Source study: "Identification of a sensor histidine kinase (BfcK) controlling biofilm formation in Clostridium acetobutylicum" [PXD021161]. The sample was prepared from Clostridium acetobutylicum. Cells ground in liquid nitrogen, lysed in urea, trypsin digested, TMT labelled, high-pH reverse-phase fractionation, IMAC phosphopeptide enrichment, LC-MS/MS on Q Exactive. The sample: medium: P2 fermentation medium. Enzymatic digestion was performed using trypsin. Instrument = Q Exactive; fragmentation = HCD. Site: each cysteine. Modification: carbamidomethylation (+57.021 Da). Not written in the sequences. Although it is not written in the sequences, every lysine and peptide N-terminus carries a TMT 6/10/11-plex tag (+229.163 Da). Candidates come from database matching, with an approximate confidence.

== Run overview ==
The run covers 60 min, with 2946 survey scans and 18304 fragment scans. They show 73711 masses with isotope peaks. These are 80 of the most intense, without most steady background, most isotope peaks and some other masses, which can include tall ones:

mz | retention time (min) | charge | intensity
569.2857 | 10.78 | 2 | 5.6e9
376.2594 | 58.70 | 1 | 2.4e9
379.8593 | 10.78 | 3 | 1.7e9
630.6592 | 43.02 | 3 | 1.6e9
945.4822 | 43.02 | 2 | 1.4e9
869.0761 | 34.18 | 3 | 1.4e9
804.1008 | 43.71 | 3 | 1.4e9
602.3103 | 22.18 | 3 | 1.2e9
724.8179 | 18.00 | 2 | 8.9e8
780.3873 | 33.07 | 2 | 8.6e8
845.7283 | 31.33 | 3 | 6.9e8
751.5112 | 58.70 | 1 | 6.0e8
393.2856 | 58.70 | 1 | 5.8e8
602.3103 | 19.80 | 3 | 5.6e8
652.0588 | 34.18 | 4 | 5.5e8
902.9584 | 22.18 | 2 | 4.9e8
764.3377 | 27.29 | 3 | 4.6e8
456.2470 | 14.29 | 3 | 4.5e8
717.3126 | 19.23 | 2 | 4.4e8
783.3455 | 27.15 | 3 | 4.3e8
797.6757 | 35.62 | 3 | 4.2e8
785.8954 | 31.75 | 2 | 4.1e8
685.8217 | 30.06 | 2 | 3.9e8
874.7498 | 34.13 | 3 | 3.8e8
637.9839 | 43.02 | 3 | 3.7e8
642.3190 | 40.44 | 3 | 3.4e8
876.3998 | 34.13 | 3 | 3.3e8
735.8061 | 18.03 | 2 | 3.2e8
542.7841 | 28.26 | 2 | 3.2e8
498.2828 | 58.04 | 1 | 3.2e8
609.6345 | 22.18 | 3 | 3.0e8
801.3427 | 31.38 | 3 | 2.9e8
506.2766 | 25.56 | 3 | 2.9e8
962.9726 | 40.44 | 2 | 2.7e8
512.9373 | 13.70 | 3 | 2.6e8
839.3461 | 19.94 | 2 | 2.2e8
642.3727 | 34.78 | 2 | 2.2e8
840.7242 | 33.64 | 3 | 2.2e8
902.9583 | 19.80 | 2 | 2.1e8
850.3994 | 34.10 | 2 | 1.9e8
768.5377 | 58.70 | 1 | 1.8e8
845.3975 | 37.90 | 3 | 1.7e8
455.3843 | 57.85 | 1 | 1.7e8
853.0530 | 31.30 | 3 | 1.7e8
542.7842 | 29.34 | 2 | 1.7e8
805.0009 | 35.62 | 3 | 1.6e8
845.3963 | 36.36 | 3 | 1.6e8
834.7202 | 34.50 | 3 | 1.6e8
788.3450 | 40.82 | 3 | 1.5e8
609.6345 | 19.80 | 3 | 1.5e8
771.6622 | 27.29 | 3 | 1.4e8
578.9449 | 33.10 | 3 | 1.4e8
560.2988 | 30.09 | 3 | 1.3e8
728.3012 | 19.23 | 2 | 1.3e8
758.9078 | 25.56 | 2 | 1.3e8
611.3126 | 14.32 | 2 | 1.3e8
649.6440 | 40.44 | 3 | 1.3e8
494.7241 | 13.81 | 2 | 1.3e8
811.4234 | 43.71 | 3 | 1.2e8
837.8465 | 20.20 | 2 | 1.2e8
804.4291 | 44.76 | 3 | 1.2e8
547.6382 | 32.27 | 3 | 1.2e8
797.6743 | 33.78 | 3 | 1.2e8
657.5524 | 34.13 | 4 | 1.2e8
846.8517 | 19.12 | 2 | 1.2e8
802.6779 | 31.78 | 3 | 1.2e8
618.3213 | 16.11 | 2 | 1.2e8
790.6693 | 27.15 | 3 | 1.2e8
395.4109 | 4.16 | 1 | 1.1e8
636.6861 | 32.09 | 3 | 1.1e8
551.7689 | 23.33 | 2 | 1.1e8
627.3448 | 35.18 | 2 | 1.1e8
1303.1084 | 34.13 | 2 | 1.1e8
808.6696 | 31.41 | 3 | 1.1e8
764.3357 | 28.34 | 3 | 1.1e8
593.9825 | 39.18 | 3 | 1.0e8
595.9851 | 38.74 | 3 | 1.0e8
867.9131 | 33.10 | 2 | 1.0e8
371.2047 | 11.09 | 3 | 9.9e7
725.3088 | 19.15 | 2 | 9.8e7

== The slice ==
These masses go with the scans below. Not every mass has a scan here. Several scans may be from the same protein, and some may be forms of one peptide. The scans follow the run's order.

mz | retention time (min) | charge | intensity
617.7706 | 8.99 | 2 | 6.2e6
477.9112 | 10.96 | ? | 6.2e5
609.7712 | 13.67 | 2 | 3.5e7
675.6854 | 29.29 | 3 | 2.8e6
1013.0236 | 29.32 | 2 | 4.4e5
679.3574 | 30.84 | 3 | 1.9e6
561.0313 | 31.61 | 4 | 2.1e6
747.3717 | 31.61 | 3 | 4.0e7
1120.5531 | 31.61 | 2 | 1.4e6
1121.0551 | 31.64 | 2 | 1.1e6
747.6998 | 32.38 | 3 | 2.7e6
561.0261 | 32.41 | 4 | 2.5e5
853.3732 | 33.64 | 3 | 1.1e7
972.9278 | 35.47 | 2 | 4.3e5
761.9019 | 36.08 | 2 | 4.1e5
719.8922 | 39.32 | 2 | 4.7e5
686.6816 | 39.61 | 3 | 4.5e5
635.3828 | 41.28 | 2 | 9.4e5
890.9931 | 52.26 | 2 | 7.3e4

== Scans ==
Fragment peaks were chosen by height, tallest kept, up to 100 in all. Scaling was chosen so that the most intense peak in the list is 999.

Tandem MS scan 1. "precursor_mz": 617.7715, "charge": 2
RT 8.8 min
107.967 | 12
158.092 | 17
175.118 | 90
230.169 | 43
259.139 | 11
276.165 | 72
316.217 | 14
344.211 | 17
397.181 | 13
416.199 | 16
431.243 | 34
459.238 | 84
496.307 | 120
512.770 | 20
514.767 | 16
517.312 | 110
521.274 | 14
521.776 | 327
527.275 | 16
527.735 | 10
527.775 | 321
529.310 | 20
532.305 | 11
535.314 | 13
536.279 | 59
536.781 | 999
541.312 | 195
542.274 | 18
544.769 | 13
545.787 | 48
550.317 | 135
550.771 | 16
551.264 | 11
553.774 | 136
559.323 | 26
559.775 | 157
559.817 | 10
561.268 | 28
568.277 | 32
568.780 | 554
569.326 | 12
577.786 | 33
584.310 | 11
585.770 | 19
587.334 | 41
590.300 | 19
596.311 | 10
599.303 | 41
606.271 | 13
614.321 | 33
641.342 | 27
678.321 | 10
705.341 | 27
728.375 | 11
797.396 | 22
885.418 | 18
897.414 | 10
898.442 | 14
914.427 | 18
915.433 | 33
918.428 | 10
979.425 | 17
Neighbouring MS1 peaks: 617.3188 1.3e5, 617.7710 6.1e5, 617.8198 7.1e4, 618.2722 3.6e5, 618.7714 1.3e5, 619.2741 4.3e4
Shortlist:
  NDM[Oxidation]VSS[Phospho]TR	55%
  NDM[Oxidation]VS[Phospho]STR	40%
Annotated peaks for the first candidate: y1-17 158.092, y1 175.118, cleaved tag 230.169, y2-17 259.139, y2 276.165, a1 316.217, b1 344.211, y7-98(2+) 397.181, a2 431.243, b2 459.238, b3-64 542.274, prec-98(2+) 568.780, prec-64(2+) 585.770, b3 606.271, b4-64 641.342, y6-98 678.321, b4 705.341, b5-64 728.375

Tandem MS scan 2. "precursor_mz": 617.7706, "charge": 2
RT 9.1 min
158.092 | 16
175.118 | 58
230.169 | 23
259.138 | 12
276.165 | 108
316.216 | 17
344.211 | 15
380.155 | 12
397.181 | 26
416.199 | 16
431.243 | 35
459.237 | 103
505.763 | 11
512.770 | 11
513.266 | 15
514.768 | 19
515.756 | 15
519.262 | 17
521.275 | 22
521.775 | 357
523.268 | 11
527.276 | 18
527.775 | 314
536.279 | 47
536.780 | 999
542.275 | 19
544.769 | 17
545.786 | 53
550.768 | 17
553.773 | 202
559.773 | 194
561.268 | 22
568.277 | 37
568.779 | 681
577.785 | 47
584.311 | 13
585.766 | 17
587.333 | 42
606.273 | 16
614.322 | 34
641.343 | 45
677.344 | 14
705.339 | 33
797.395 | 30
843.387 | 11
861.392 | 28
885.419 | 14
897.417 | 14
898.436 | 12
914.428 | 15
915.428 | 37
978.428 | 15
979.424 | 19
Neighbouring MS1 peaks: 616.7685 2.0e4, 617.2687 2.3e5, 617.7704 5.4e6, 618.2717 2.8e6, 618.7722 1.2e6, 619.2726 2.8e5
Shortlist:
  NDM[Oxidation]VSS[Phospho]TR	55%
  NDM[Oxidation]VS[Phospho]STR	40%
Annotated peaks for the first candidate: y1-17 158.092, y1 175.118, cleaved tag 230.169, y2-17 259.138, y2 276.165, a1 316.216, b1 344.211, y7-98(2+) 397.181, a2 431.243, b2 459.237, b3-64 542.275, prec-98(2+) 568.779, prec-64(2+) 585.766, b3 606.273, b4-64 641.343, a4 677.344, b4 705.339, b6-98 861.392

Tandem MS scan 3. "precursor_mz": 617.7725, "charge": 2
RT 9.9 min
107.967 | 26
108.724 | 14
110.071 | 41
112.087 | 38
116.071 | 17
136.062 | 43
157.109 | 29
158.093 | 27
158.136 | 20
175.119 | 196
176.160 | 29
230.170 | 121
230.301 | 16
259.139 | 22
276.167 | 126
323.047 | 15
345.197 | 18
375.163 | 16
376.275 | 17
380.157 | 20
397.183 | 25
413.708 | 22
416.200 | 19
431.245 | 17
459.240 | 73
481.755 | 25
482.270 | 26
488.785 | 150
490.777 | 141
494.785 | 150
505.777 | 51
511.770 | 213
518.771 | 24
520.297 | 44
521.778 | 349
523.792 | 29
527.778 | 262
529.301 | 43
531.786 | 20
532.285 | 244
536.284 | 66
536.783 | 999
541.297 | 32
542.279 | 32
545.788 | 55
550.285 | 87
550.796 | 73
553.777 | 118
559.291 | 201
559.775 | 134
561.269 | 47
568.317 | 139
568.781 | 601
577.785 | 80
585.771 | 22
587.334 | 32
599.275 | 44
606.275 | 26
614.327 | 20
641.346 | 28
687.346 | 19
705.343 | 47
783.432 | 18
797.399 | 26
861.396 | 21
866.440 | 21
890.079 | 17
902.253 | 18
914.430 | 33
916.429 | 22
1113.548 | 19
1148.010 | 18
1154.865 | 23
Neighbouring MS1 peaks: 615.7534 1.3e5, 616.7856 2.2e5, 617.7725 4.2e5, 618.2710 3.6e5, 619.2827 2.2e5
Shortlist:
  NDM[Oxidation]VSS[Phospho]TR	70%
  NDM[Oxidation]VS[Phospho]STR	25%
Annotated peaks for the first candidate: imm(R-17) 112.087, y1-18 157.109, y1-17 158.093, y1 175.119, cleaved tag 230.170, y2-17 259.139, y2 276.167, y7-98(2+) 397.183, a2 431.245, b2 459.240, b3-64 542.279, prec-98(2+) 568.781, prec-64(2+) 585.771, b3 606.275, b4-64 641.346, b4 705.343, b6-98 861.396

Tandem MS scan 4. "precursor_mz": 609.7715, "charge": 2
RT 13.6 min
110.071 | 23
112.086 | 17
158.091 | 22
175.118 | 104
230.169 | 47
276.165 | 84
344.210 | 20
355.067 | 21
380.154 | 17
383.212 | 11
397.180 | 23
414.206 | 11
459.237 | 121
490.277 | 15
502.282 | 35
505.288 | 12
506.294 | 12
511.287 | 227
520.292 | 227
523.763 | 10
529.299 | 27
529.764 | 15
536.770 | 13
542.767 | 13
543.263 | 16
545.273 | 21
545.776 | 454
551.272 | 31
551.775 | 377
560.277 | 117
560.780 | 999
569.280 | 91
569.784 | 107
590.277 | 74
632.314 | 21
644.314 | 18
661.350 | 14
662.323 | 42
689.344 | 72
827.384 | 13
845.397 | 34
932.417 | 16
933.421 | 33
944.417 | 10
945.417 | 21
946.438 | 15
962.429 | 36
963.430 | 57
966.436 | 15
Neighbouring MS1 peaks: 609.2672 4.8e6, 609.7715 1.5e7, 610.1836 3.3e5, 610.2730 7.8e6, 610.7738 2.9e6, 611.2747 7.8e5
Shortlist:
  NDMVSS[Phospho]TR	65%
  NDMVS[Phospho]STR	30%
Annotated peaks for the first candidate: imm(R-17) 112.086, y1-17 158.091, y1 175.118, cleaved tag 230.169, y2 276.165, b1 344.210, b2 459.237, prec-98(2+) 560.780, b3 590.277, a4 661.350, y6-98 662.323, b4 689.344, b6-98 845.397, b7-98 946.438

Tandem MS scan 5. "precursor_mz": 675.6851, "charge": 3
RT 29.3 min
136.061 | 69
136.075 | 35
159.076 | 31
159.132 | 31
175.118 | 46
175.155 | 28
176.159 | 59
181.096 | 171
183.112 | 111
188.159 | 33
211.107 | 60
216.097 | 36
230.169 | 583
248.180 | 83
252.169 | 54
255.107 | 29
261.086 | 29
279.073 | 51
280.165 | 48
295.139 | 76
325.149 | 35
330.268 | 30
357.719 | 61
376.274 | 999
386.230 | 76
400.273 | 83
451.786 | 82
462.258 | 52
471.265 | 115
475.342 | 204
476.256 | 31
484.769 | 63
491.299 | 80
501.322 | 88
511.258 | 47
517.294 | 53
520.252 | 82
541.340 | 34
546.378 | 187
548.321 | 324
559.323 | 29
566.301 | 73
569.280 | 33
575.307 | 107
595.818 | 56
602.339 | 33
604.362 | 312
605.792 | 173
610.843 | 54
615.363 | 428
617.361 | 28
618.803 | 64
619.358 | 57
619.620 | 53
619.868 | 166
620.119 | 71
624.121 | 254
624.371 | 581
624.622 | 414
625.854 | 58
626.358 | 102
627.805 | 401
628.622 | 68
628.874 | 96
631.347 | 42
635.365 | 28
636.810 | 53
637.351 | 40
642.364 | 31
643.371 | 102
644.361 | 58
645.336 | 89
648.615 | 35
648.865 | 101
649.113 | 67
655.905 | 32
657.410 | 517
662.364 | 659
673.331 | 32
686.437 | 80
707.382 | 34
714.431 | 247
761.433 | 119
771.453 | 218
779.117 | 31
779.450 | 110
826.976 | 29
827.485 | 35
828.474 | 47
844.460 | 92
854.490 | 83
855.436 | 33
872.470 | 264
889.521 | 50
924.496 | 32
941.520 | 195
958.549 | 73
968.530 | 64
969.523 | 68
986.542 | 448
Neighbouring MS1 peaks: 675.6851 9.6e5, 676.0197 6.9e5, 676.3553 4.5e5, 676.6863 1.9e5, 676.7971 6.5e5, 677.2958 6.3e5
Shortlist:
  GITNVGTNPT[Phospho]VNGDK	99%
Annotated peaks: int GT 159.076, int TN 216.097, cleaved tag 230.169, int PT[Phospho] 279.073, y1 376.274, b2 400.273, y7-98(2+) 471.265, y2 491.299, b3 501.322, y7(2+) 520.252, y3 548.321, b4 615.363, y4-17 645.336, y4 662.364, a5 686.437, b5 714.431, y5 761.433, b6 771.453, b7-18 854.490, y7-98 941.520, a8 958.549, b8-18 968.530, b8-17 969.523, b8 986.542

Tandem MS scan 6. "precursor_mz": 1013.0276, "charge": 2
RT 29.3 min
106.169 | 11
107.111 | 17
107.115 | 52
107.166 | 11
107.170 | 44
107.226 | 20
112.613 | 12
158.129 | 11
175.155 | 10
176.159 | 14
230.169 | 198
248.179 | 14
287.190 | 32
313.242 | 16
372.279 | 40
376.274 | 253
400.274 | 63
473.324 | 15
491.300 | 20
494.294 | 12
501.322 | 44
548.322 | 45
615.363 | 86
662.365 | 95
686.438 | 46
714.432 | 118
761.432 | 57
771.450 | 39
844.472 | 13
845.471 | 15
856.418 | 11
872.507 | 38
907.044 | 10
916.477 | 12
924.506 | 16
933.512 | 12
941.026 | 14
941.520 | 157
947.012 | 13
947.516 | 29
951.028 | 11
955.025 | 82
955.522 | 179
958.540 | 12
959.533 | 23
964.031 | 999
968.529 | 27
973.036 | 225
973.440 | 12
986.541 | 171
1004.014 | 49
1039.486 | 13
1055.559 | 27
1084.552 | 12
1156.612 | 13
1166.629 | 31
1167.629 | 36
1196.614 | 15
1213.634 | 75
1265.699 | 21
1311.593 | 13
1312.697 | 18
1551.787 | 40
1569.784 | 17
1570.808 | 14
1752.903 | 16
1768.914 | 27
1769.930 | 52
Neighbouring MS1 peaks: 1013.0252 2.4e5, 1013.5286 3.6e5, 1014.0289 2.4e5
The same neutral mass as scan 5, at another charge and at about the same time. Shared peaks include scan 5's b5, b6, b8, y1, y2, y3, y4 and y5.
Shortlist:
  GITNVGTNPT[Phospho]VNGDK	99%
Annotated peaks: cleaved tag 230.169, b1 287.190, a2 372.279, y1 376.274, b2 400.274, a3 473.324, y2 491.300, b3 501.322, y3 548.322, b4 615.363, y4 662.365, a5 686.438, b5 714.432, y5 761.432, b6 771.450, y6-98 844.472, b7 872.507, y7-98 941.520, prec-98(2+) 964.031, b8-18 968.529, b8 986.541, prec-18(2+) 1004.014, y8-98 1055.559, y9-98 1156.612, b10-98 1166.629, b10-98+i 1167.629, y10-98 1213.634, b11-98 1265.699, y11-98 1312.697, b14-98 1551.787

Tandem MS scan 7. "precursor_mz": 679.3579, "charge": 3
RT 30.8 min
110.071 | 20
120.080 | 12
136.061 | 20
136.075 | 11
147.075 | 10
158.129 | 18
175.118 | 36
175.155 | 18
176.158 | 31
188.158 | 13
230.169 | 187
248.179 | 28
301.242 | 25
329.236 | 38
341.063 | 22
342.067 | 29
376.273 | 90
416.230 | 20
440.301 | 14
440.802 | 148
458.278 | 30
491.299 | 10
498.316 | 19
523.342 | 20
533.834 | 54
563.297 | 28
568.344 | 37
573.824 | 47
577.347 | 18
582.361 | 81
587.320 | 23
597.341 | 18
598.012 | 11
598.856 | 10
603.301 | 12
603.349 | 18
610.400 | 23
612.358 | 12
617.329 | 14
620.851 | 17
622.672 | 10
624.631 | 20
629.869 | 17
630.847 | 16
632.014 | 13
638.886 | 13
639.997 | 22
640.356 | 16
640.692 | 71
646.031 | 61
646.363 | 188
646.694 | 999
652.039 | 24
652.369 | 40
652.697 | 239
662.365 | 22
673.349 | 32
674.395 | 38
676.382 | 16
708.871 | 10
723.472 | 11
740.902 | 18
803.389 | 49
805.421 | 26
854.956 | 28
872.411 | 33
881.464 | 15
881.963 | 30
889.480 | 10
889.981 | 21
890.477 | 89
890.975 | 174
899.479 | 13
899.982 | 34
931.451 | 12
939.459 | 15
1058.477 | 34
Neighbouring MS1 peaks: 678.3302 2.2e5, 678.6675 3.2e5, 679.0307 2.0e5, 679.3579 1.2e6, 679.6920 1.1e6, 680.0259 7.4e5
Shortlist:
  VEETDS[Phospho]ADKFK	99%
Annotated peaks: imm(F) 120.080, cleaved tag 230.169, a1 301.242, b1 329.236, y1 376.273, y3(2+) 440.802, b2 458.278, y4(2+) 498.316, y2 523.342, y5(2+) 533.834, y6-98(2+) 568.344, b3 587.320, y6(2+) 617.329, prec-98(3+) 646.694, prec-18(3+) 673.349, y8-98(2+) 676.382, y9-98(2+) 740.902, b5 803.389, y10-98(2+) 805.421, b6-98 872.411, b8-98 1058.477

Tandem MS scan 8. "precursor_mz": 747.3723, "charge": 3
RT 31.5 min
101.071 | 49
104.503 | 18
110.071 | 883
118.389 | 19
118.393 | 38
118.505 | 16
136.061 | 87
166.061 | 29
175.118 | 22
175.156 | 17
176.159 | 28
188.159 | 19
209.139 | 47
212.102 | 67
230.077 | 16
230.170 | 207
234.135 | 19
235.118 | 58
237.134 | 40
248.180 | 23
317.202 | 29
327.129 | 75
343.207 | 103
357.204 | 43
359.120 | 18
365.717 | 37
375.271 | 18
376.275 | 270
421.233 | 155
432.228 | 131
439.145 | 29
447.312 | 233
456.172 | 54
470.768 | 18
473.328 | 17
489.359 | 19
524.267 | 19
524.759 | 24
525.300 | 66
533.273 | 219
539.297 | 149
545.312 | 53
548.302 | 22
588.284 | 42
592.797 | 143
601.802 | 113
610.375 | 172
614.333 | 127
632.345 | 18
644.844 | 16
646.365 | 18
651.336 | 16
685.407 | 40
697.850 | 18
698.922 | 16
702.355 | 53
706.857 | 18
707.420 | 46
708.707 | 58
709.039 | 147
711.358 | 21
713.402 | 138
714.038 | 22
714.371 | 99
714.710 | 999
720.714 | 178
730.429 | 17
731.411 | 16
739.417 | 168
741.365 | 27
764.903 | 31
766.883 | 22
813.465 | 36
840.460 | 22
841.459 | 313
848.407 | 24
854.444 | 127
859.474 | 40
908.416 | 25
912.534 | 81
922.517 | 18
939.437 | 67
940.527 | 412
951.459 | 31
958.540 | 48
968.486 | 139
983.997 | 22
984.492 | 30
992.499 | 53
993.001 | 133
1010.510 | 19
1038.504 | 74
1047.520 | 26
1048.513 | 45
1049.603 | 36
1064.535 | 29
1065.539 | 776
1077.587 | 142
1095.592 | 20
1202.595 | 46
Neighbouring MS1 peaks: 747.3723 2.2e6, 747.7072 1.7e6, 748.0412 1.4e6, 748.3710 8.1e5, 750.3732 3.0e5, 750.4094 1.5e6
Shortlist:
  SDLS[Phospho]VQVHPNDEYAK	99%
Annotated peaks: imm(Q) 101.071, imm(H) 110.071, int VH-28 209.139, int PN 212.102, int ND 230.077, cleaved tag 230.170, int HP 235.118, int VH 237.134, b1 317.202, int PND 327.129, int NDE 359.120, y1 376.275, b2 432.228, y2 447.312, int PNDE 456.172, y7-18(2+) 524.267, y7-17(2+) 524.759, y7(2+) 533.273, b8-98(2+) 539.297, b3 545.312, b8(2+) 588.284, y8-18(2+) 592.797, y8(2+) 601.802, y3 610.375, b4-98 614.333, b10-98(2+) 644.844, y9(2+) 651.336, b11-98(2+) 702.355, y10-17(2+) 706.857, b5-98 713.402, prec-98(3+) 714.710, y4 739.417, prec-18(3+) 741.365, y11(2+) 764.903, b12-98(2+) 766.883, b6-98 841.459, y5 854.444, b6 939.437, b7-98 940.527, y6-17 951.459, y6 968.486, a7 1010.510, b7 1038.504, y7-18 1047.520, y7-17 1048.513, y7 1065.539, b8-98 1077.587, y8 1202.595

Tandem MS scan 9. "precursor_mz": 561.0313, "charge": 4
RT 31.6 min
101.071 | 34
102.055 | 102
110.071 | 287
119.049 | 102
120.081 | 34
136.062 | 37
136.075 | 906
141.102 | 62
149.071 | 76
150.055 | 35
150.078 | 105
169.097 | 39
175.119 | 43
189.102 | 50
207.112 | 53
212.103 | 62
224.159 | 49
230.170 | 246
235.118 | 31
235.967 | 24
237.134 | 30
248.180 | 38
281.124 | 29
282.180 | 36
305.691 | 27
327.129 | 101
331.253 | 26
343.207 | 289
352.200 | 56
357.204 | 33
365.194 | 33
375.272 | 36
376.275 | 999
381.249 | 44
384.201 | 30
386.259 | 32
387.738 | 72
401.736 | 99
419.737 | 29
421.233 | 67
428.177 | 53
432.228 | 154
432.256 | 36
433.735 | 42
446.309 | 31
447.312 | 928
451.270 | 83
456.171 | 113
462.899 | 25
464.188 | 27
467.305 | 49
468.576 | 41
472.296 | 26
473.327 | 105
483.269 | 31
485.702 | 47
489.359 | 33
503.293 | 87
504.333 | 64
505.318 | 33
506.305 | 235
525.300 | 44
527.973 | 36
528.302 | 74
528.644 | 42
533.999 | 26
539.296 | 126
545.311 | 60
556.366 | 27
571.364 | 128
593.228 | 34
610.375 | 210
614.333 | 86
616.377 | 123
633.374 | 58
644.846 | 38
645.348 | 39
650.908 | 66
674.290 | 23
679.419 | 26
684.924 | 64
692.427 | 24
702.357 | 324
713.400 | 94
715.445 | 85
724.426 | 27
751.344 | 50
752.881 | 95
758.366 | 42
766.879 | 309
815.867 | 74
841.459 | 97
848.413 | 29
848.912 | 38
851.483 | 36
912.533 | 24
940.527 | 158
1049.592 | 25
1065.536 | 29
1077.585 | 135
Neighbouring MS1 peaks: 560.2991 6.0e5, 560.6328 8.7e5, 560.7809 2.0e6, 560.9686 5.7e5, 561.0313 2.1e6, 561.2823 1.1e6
Shortlist:
  SDLS[Phospho]VQVHPNDEYAK selected as M+1	99%
Annotated peaks: imm(Q) 101.071, imm(E) 102.055, imm(H) 110.071, imm(Y) 136.075, int PN 212.103, y2(2+) 224.159, cleaved tag 230.170, int HP 235.118, int VH 237.134, y3(2+) 305.691, int PND 327.129, int QVH 365.194, y1 376.275, b2 432.228, y2 447.312, int PNDE 456.171, int HPND 464.188, b8-98(2+) 539.296, b3 545.311, y3 610.375, b4-98 614.333, b10-98(2+) 644.846, b10-98(2+)+i 645.348, b11-98(2+) 702.357, b5-98 713.400, b11(2+) 751.344, b12-98(2+) 766.879, b12(2+) 815.867, b6-98 841.459, b7-98 940.527, y7 1065.536, b8-98 1077.585

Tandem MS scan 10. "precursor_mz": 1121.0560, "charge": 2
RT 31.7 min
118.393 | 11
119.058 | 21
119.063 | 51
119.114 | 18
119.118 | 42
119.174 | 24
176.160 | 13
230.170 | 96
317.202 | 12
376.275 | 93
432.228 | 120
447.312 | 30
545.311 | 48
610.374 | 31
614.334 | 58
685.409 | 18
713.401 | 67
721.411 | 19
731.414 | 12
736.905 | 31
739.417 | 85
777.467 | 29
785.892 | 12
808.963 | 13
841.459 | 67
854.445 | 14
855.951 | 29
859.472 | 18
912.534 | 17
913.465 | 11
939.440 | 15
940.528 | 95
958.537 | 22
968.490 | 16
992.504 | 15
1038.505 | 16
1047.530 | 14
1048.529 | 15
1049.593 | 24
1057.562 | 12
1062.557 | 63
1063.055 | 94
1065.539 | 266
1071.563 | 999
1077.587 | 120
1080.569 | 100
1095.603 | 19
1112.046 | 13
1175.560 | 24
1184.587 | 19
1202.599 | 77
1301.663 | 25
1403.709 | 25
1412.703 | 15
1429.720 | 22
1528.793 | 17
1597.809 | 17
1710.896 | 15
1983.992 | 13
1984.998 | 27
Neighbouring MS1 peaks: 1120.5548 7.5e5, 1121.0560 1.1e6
Shortlist:
  SDLS[Phospho]VQVHPNDEYAK selected as M+1	99%
Annotated peaks: cleaved tag 230.170, b1 317.202, y1 376.275, b2 432.228, y2 447.312, b3 545.311, y3 610.374, b4-98 614.334, b5-98 713.401, y4-18 721.411, y4 739.417, b6-98 841.459, y5 854.445, y13-98(2+) 855.951, y14-98(2+) 913.465, b6 939.440, b7-98 940.528, y6 968.490, b7 1038.505, y7-18 1047.530, y7-18+i 1048.529, y7 1065.539, prec-98(2+) 1071.563, b8-98 1077.587, prec-17(2+) 1112.046, b8 1175.560, y8-18 1184.587, y8 1202.599, y9 1301.663, b11-98 1403.709, y10-17 1412.703, y10 1429.720, y11 1528.793, y12-98 1597.809, y13-98 1710.896

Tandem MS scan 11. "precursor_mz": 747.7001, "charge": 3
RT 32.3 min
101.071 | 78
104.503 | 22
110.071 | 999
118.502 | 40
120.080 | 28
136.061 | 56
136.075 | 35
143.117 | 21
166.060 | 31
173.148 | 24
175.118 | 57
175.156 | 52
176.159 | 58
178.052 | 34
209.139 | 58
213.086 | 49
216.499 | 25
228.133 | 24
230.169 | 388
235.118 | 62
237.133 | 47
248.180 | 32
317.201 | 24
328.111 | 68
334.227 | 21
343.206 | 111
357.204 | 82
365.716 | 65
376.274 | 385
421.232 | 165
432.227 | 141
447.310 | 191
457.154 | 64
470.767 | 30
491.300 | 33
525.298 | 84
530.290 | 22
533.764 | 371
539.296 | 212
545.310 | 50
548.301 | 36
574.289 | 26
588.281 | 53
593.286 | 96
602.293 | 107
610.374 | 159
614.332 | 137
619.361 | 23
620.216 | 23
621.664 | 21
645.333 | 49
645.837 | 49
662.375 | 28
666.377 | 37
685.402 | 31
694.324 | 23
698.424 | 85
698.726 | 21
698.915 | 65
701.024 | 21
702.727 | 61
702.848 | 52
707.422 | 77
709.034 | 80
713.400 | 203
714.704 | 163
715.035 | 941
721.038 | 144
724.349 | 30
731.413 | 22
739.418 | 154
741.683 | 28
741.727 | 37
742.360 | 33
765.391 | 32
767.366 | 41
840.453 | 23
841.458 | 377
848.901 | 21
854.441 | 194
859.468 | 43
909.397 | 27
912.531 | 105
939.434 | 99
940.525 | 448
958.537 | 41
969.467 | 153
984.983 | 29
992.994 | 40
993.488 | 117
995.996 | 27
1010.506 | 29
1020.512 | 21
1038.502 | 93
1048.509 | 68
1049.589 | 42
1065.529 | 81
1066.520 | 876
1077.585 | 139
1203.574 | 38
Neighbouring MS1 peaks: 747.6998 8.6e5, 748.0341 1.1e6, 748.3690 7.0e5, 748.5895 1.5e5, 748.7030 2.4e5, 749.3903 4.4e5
Compared with scan 8, this peptide measures about 0.98 Da heavier. Recurring here: scan 8's b6, b7, b8(2+), y1, y2, y3, y4 and y5. Shifted by that mass, divided by the ion's charge: scan 8's y6 to 969.467, y7 to 1066.520, y7(2+) to 533.764, y8 to 1203.574, y8(2+) to 602.293.
Shortlist:
  SDLS[Phospho]VQVHPN[Deamidated]DEYAK	90%
Annotated peaks: imm(Q) 101.071, imm(H) 110.071, imm(Y) 136.075, int VH-28 209.139, int PN[Deamidated] 213.086, int VQ 228.133, cleaved tag 230.169, int HP 235.118, int VH 237.133, b1 317.201, int PN[Deamidated]D 328.111, y1 376.274, b2 432.227, y2 447.310, int PN[Deamidated]DE 457.154, y7(2+) 533.764, b8-98(2+) 539.296, b3 545.310, b8(2+) 588.281, y8-18(2+) 593.286, y8(2+) 602.293, y3 610.374, b4-98 614.332, int PN[Deamidated]DEY 620.216, b10-98(2+) 645.333, b10-98(2+)+i 645.837, b10(2+) 694.324, b11-98(2+) 702.848, b5-98 713.400, prec-98(3+) 715.035, y4 739.418, y11(2+) 765.391, b12-98(2+) 767.366, b6-98 841.458, y5 854.441, b6 939.434, b7-98 940.525, y6 969.467, a7 1010.506, b7 1038.502, y7-18 1048.509, y7 1066.520, b8-98 1077.585, y8 1203.574

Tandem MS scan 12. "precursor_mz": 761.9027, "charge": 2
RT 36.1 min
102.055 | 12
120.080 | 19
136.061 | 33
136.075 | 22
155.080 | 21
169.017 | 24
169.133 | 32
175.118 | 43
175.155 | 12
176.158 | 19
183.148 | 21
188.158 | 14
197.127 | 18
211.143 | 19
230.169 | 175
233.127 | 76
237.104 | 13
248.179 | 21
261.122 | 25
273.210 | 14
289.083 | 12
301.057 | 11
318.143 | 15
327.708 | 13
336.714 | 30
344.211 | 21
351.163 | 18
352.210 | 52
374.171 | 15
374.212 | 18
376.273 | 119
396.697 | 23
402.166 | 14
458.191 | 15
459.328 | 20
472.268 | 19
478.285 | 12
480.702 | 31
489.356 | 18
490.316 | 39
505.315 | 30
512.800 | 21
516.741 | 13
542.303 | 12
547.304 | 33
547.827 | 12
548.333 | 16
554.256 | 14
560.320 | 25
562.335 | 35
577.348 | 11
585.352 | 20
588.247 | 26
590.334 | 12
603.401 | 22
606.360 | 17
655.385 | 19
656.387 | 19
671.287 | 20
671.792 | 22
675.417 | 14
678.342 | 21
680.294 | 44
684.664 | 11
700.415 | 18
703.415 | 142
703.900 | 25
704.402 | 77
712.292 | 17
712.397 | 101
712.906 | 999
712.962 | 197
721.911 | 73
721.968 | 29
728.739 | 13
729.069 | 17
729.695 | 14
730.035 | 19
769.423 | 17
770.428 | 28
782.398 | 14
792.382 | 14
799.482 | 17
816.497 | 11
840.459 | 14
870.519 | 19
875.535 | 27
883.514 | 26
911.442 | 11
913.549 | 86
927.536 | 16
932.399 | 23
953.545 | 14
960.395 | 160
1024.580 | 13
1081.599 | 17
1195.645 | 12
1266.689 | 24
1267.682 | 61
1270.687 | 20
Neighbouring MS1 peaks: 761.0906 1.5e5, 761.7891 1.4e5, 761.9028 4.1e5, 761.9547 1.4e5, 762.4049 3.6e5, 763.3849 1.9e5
Shortlist:
  NGALANLVS[Phospho]AGAR	90%
Annotated peaks: y1 175.118, cleaved tag 230.169, b1 344.211, y4 374.212, b3 472.268, y11-98(2+) 512.800, y6-98 542.303, b4 585.352, y7-98 655.385, b5 656.387, prec-98(2+) 712.906, y8-98 769.423, b6 770.428, y9-98 840.459, b7 883.514, y10-98 953.545, y11-98 1024.580, y12-98 1081.599

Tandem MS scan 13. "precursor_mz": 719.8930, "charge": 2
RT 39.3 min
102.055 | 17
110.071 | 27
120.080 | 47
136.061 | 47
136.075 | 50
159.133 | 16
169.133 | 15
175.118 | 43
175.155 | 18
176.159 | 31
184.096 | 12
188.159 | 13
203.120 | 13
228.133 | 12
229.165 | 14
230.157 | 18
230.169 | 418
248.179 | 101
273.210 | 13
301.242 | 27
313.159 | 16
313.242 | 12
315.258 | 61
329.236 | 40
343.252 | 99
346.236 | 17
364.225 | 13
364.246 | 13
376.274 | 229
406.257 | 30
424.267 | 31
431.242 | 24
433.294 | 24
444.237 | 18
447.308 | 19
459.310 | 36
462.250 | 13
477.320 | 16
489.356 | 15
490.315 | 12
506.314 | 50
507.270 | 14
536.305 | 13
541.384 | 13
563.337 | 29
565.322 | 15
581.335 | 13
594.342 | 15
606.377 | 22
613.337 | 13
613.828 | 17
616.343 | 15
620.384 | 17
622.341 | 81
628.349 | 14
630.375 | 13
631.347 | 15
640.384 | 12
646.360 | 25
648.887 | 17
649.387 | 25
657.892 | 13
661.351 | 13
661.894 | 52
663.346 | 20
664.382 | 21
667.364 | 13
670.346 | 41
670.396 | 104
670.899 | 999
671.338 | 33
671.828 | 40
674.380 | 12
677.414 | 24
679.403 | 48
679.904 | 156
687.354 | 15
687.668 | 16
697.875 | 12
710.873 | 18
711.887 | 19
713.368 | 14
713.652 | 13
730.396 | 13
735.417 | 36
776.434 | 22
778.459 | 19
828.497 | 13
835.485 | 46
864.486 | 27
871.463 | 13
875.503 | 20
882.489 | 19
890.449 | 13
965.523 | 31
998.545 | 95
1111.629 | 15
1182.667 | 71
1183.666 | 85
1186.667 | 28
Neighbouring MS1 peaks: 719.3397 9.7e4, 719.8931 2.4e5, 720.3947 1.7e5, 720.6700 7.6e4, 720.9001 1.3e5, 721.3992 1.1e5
Shortlist:
  IYGTAFT[Phospho]K	99%
Annotated peaks: imm(F) 120.080, imm(Y) 136.075, cleaved tag 230.169, a1 315.258, b1 343.252, y1 376.274, y2-98 459.310, b2 506.314, b3 563.337, y3-98 606.377, b4 664.382, prec-98(2+) 670.899, y4-98 677.414, b5 735.417, y5-98 778.459, y6-98 835.485, b6 882.489, b7-98 965.523, y7-98 998.545

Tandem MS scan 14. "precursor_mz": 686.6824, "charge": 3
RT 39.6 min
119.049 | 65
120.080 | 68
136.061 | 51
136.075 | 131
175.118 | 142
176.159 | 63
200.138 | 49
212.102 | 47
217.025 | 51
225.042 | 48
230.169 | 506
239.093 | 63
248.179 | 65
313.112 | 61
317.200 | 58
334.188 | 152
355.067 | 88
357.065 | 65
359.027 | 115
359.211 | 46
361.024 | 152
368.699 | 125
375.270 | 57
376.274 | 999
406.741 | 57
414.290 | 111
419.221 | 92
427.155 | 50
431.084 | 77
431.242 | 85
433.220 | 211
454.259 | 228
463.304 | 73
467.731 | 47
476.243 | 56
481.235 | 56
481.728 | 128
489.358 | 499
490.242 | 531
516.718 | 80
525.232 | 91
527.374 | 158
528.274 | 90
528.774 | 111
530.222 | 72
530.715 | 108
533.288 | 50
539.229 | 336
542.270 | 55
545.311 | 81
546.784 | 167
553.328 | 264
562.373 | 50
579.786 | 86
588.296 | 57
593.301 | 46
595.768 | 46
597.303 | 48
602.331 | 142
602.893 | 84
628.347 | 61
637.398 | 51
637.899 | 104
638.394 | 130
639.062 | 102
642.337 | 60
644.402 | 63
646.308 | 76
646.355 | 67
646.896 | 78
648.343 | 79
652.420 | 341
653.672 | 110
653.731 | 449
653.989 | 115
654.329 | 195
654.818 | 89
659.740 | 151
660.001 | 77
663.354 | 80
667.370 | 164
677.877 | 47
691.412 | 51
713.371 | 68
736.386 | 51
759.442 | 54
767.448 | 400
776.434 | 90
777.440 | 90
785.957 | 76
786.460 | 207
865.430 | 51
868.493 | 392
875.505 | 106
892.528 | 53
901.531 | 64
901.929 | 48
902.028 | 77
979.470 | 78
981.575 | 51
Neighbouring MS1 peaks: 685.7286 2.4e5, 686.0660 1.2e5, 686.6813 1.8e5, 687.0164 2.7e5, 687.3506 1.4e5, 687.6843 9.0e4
Shortlist:
  SHVNS[Phospho]ENLTDYLK	99%
Annotated peaks: imm(Y) 136.075, cleaved tag 230.169, b1 317.200, b4(2+) 334.188, b5-98(2+) 368.699, y1 376.274, b6-98(2+) 433.220, b2 454.259, y2 489.358, b7-98(2+) 490.242, b7-18(2+) 530.222, b7-17(2+) 530.715, b7(2+) 539.229, b8-98(2+) 546.784, b3 553.328, b8(2+) 595.768, b9-98(2+) 597.303, y3 652.420, b10-98(2+) 654.818, b4 667.370, b5-98 736.386, y4 767.448, b6-98 865.430, y5 868.493, b7-98 979.470, y6 981.575

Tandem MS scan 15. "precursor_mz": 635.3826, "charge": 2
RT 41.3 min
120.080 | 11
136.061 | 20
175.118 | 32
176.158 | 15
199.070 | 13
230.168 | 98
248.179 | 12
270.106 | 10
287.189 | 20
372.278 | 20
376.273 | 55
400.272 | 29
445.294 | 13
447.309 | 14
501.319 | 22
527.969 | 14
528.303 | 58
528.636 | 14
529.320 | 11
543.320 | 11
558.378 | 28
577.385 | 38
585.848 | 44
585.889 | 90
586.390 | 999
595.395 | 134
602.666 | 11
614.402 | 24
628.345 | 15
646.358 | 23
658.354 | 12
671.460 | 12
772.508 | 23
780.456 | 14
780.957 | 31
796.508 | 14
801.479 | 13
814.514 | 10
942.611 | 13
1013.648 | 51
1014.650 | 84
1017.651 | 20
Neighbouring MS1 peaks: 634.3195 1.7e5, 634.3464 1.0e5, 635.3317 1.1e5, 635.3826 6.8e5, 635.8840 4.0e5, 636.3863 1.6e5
Shortlist:
  GITILS[Phospho]K	99%
Annotated peaks: cleaved tag 230.168, b1 287.189, a2 372.278, y1 376.273, b2 400.272, y2-98 445.294, b3 501.319, y3-98 558.378, prec-98(2+) 586.390, b4 614.402, y4-98 671.460, y5-98 772.508, b6-98 796.508

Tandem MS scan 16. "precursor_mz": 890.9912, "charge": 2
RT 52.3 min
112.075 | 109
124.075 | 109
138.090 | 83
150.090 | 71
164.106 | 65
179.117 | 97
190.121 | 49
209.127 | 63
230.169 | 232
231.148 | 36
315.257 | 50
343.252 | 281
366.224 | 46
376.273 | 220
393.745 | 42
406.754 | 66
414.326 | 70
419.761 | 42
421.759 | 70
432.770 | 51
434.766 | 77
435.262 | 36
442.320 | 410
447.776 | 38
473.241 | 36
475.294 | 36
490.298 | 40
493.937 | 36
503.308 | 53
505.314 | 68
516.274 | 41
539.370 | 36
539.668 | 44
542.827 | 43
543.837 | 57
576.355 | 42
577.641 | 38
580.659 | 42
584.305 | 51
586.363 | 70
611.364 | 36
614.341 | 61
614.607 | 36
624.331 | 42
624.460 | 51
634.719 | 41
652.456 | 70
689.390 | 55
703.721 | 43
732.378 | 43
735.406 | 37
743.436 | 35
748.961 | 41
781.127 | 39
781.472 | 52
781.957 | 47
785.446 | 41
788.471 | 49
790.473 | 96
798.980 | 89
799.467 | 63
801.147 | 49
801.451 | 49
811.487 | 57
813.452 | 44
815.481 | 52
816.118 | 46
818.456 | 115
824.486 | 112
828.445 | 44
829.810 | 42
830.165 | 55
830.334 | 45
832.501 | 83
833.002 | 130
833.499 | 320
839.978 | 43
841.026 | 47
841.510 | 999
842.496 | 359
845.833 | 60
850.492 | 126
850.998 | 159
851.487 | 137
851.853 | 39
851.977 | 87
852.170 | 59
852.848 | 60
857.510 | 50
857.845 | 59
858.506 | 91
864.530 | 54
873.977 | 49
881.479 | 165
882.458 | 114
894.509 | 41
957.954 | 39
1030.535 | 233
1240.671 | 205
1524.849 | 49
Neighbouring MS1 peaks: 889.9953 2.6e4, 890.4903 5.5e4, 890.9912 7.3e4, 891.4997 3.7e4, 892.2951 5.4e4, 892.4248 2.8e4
Shortlist:
  LVPIPDMS[Phospho]LEK selected as M+1	99%
Annotated peaks: cleaved tag 230.169, a1 315.257, b1 343.252, y1 376.273, a2 414.326, b2 442.320, y2 505.314, b3 539.370, a4 624.460, b4 652.456, y5-98 818.456, b6 864.530, prec-18(2+) 881.479, y7-98 1030.535, y9-98 1240.671

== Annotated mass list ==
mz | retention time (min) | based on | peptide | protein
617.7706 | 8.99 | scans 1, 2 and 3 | NDM[Oxidation]VSS[Phospho]TR (site uncertain) | Riboflavin biosynthesis protein (Q97I47)
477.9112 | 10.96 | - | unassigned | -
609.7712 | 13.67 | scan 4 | NDMVSS[Phospho]TR (site uncertain) | Riboflavin biosynthesis protein (Q97I47)
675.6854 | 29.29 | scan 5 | GITNVGTNPT[Phospho]VNGDK | Riboflavin biosynthesis protein (Q97I47)
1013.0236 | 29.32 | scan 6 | GITNVGTNPT[Phospho]VNGDK | Riboflavin biosynthesis protein (Q97I47)
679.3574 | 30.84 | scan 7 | VEETDS[Phospho]ADKFK | bipA
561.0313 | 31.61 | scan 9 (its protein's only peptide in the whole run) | SDLS[Phospho]VQVHPNDEYAK selected as M+1 | pmi (rests on one peptide)
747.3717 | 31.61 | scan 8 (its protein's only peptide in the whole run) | SDLS[Phospho]VQVHPNDEYAK | pmi (rests on one peptide)
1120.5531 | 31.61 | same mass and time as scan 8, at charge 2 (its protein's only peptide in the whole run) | SDLS[Phospho]VQVHPNDEYAK | pmi (rests on one peptide)
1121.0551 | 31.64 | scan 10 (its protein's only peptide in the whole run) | SDLS[Phospho]VQVHPNDEYAK selected as M+1 | pmi (rests on one peptide)
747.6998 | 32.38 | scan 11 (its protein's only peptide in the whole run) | SDLS[Phospho]VQVHPN[Deamidated]DEYAK | pmi (rests on one peptide)
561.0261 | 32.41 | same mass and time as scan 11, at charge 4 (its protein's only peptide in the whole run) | SDLS[Phospho]VQVHPN[Deamidated]DEYAK | pmi (rests on one peptide)
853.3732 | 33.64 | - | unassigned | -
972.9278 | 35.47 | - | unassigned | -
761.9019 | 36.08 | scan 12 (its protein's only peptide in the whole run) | NGALANLVS[Phospho]AGAR | citB (rests on one peptide)
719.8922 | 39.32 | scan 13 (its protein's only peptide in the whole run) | IYGTAFT[Phospho]K | thrS (rests on one peptide)
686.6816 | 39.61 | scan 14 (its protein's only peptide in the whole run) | SHVNS[Phospho]ENLTDYLK | Uncharacterized protein (Q7DFM7) (rests on one peptide)
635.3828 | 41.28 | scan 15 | GITILS[Phospho]K | bipA
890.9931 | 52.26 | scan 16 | LVPIPDMS[Phospho]LEK selected as M+1 | bipA

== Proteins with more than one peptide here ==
- Scans 1, 2, 3, 4, 5 and 6: 2 peptides of Riboflavin biosynthesis protein (CA_C1806, Q97I47). These scans cover residues 158-165 and 236-250 of its 303 residues.
- Scans 7, 15 and 16: 3 peptides of Large ribosomal subunit assembly factor BipA (bipA, Q97IF7). These scans cover residues 57-63, 351-361 and 560-570 of its 605 residues.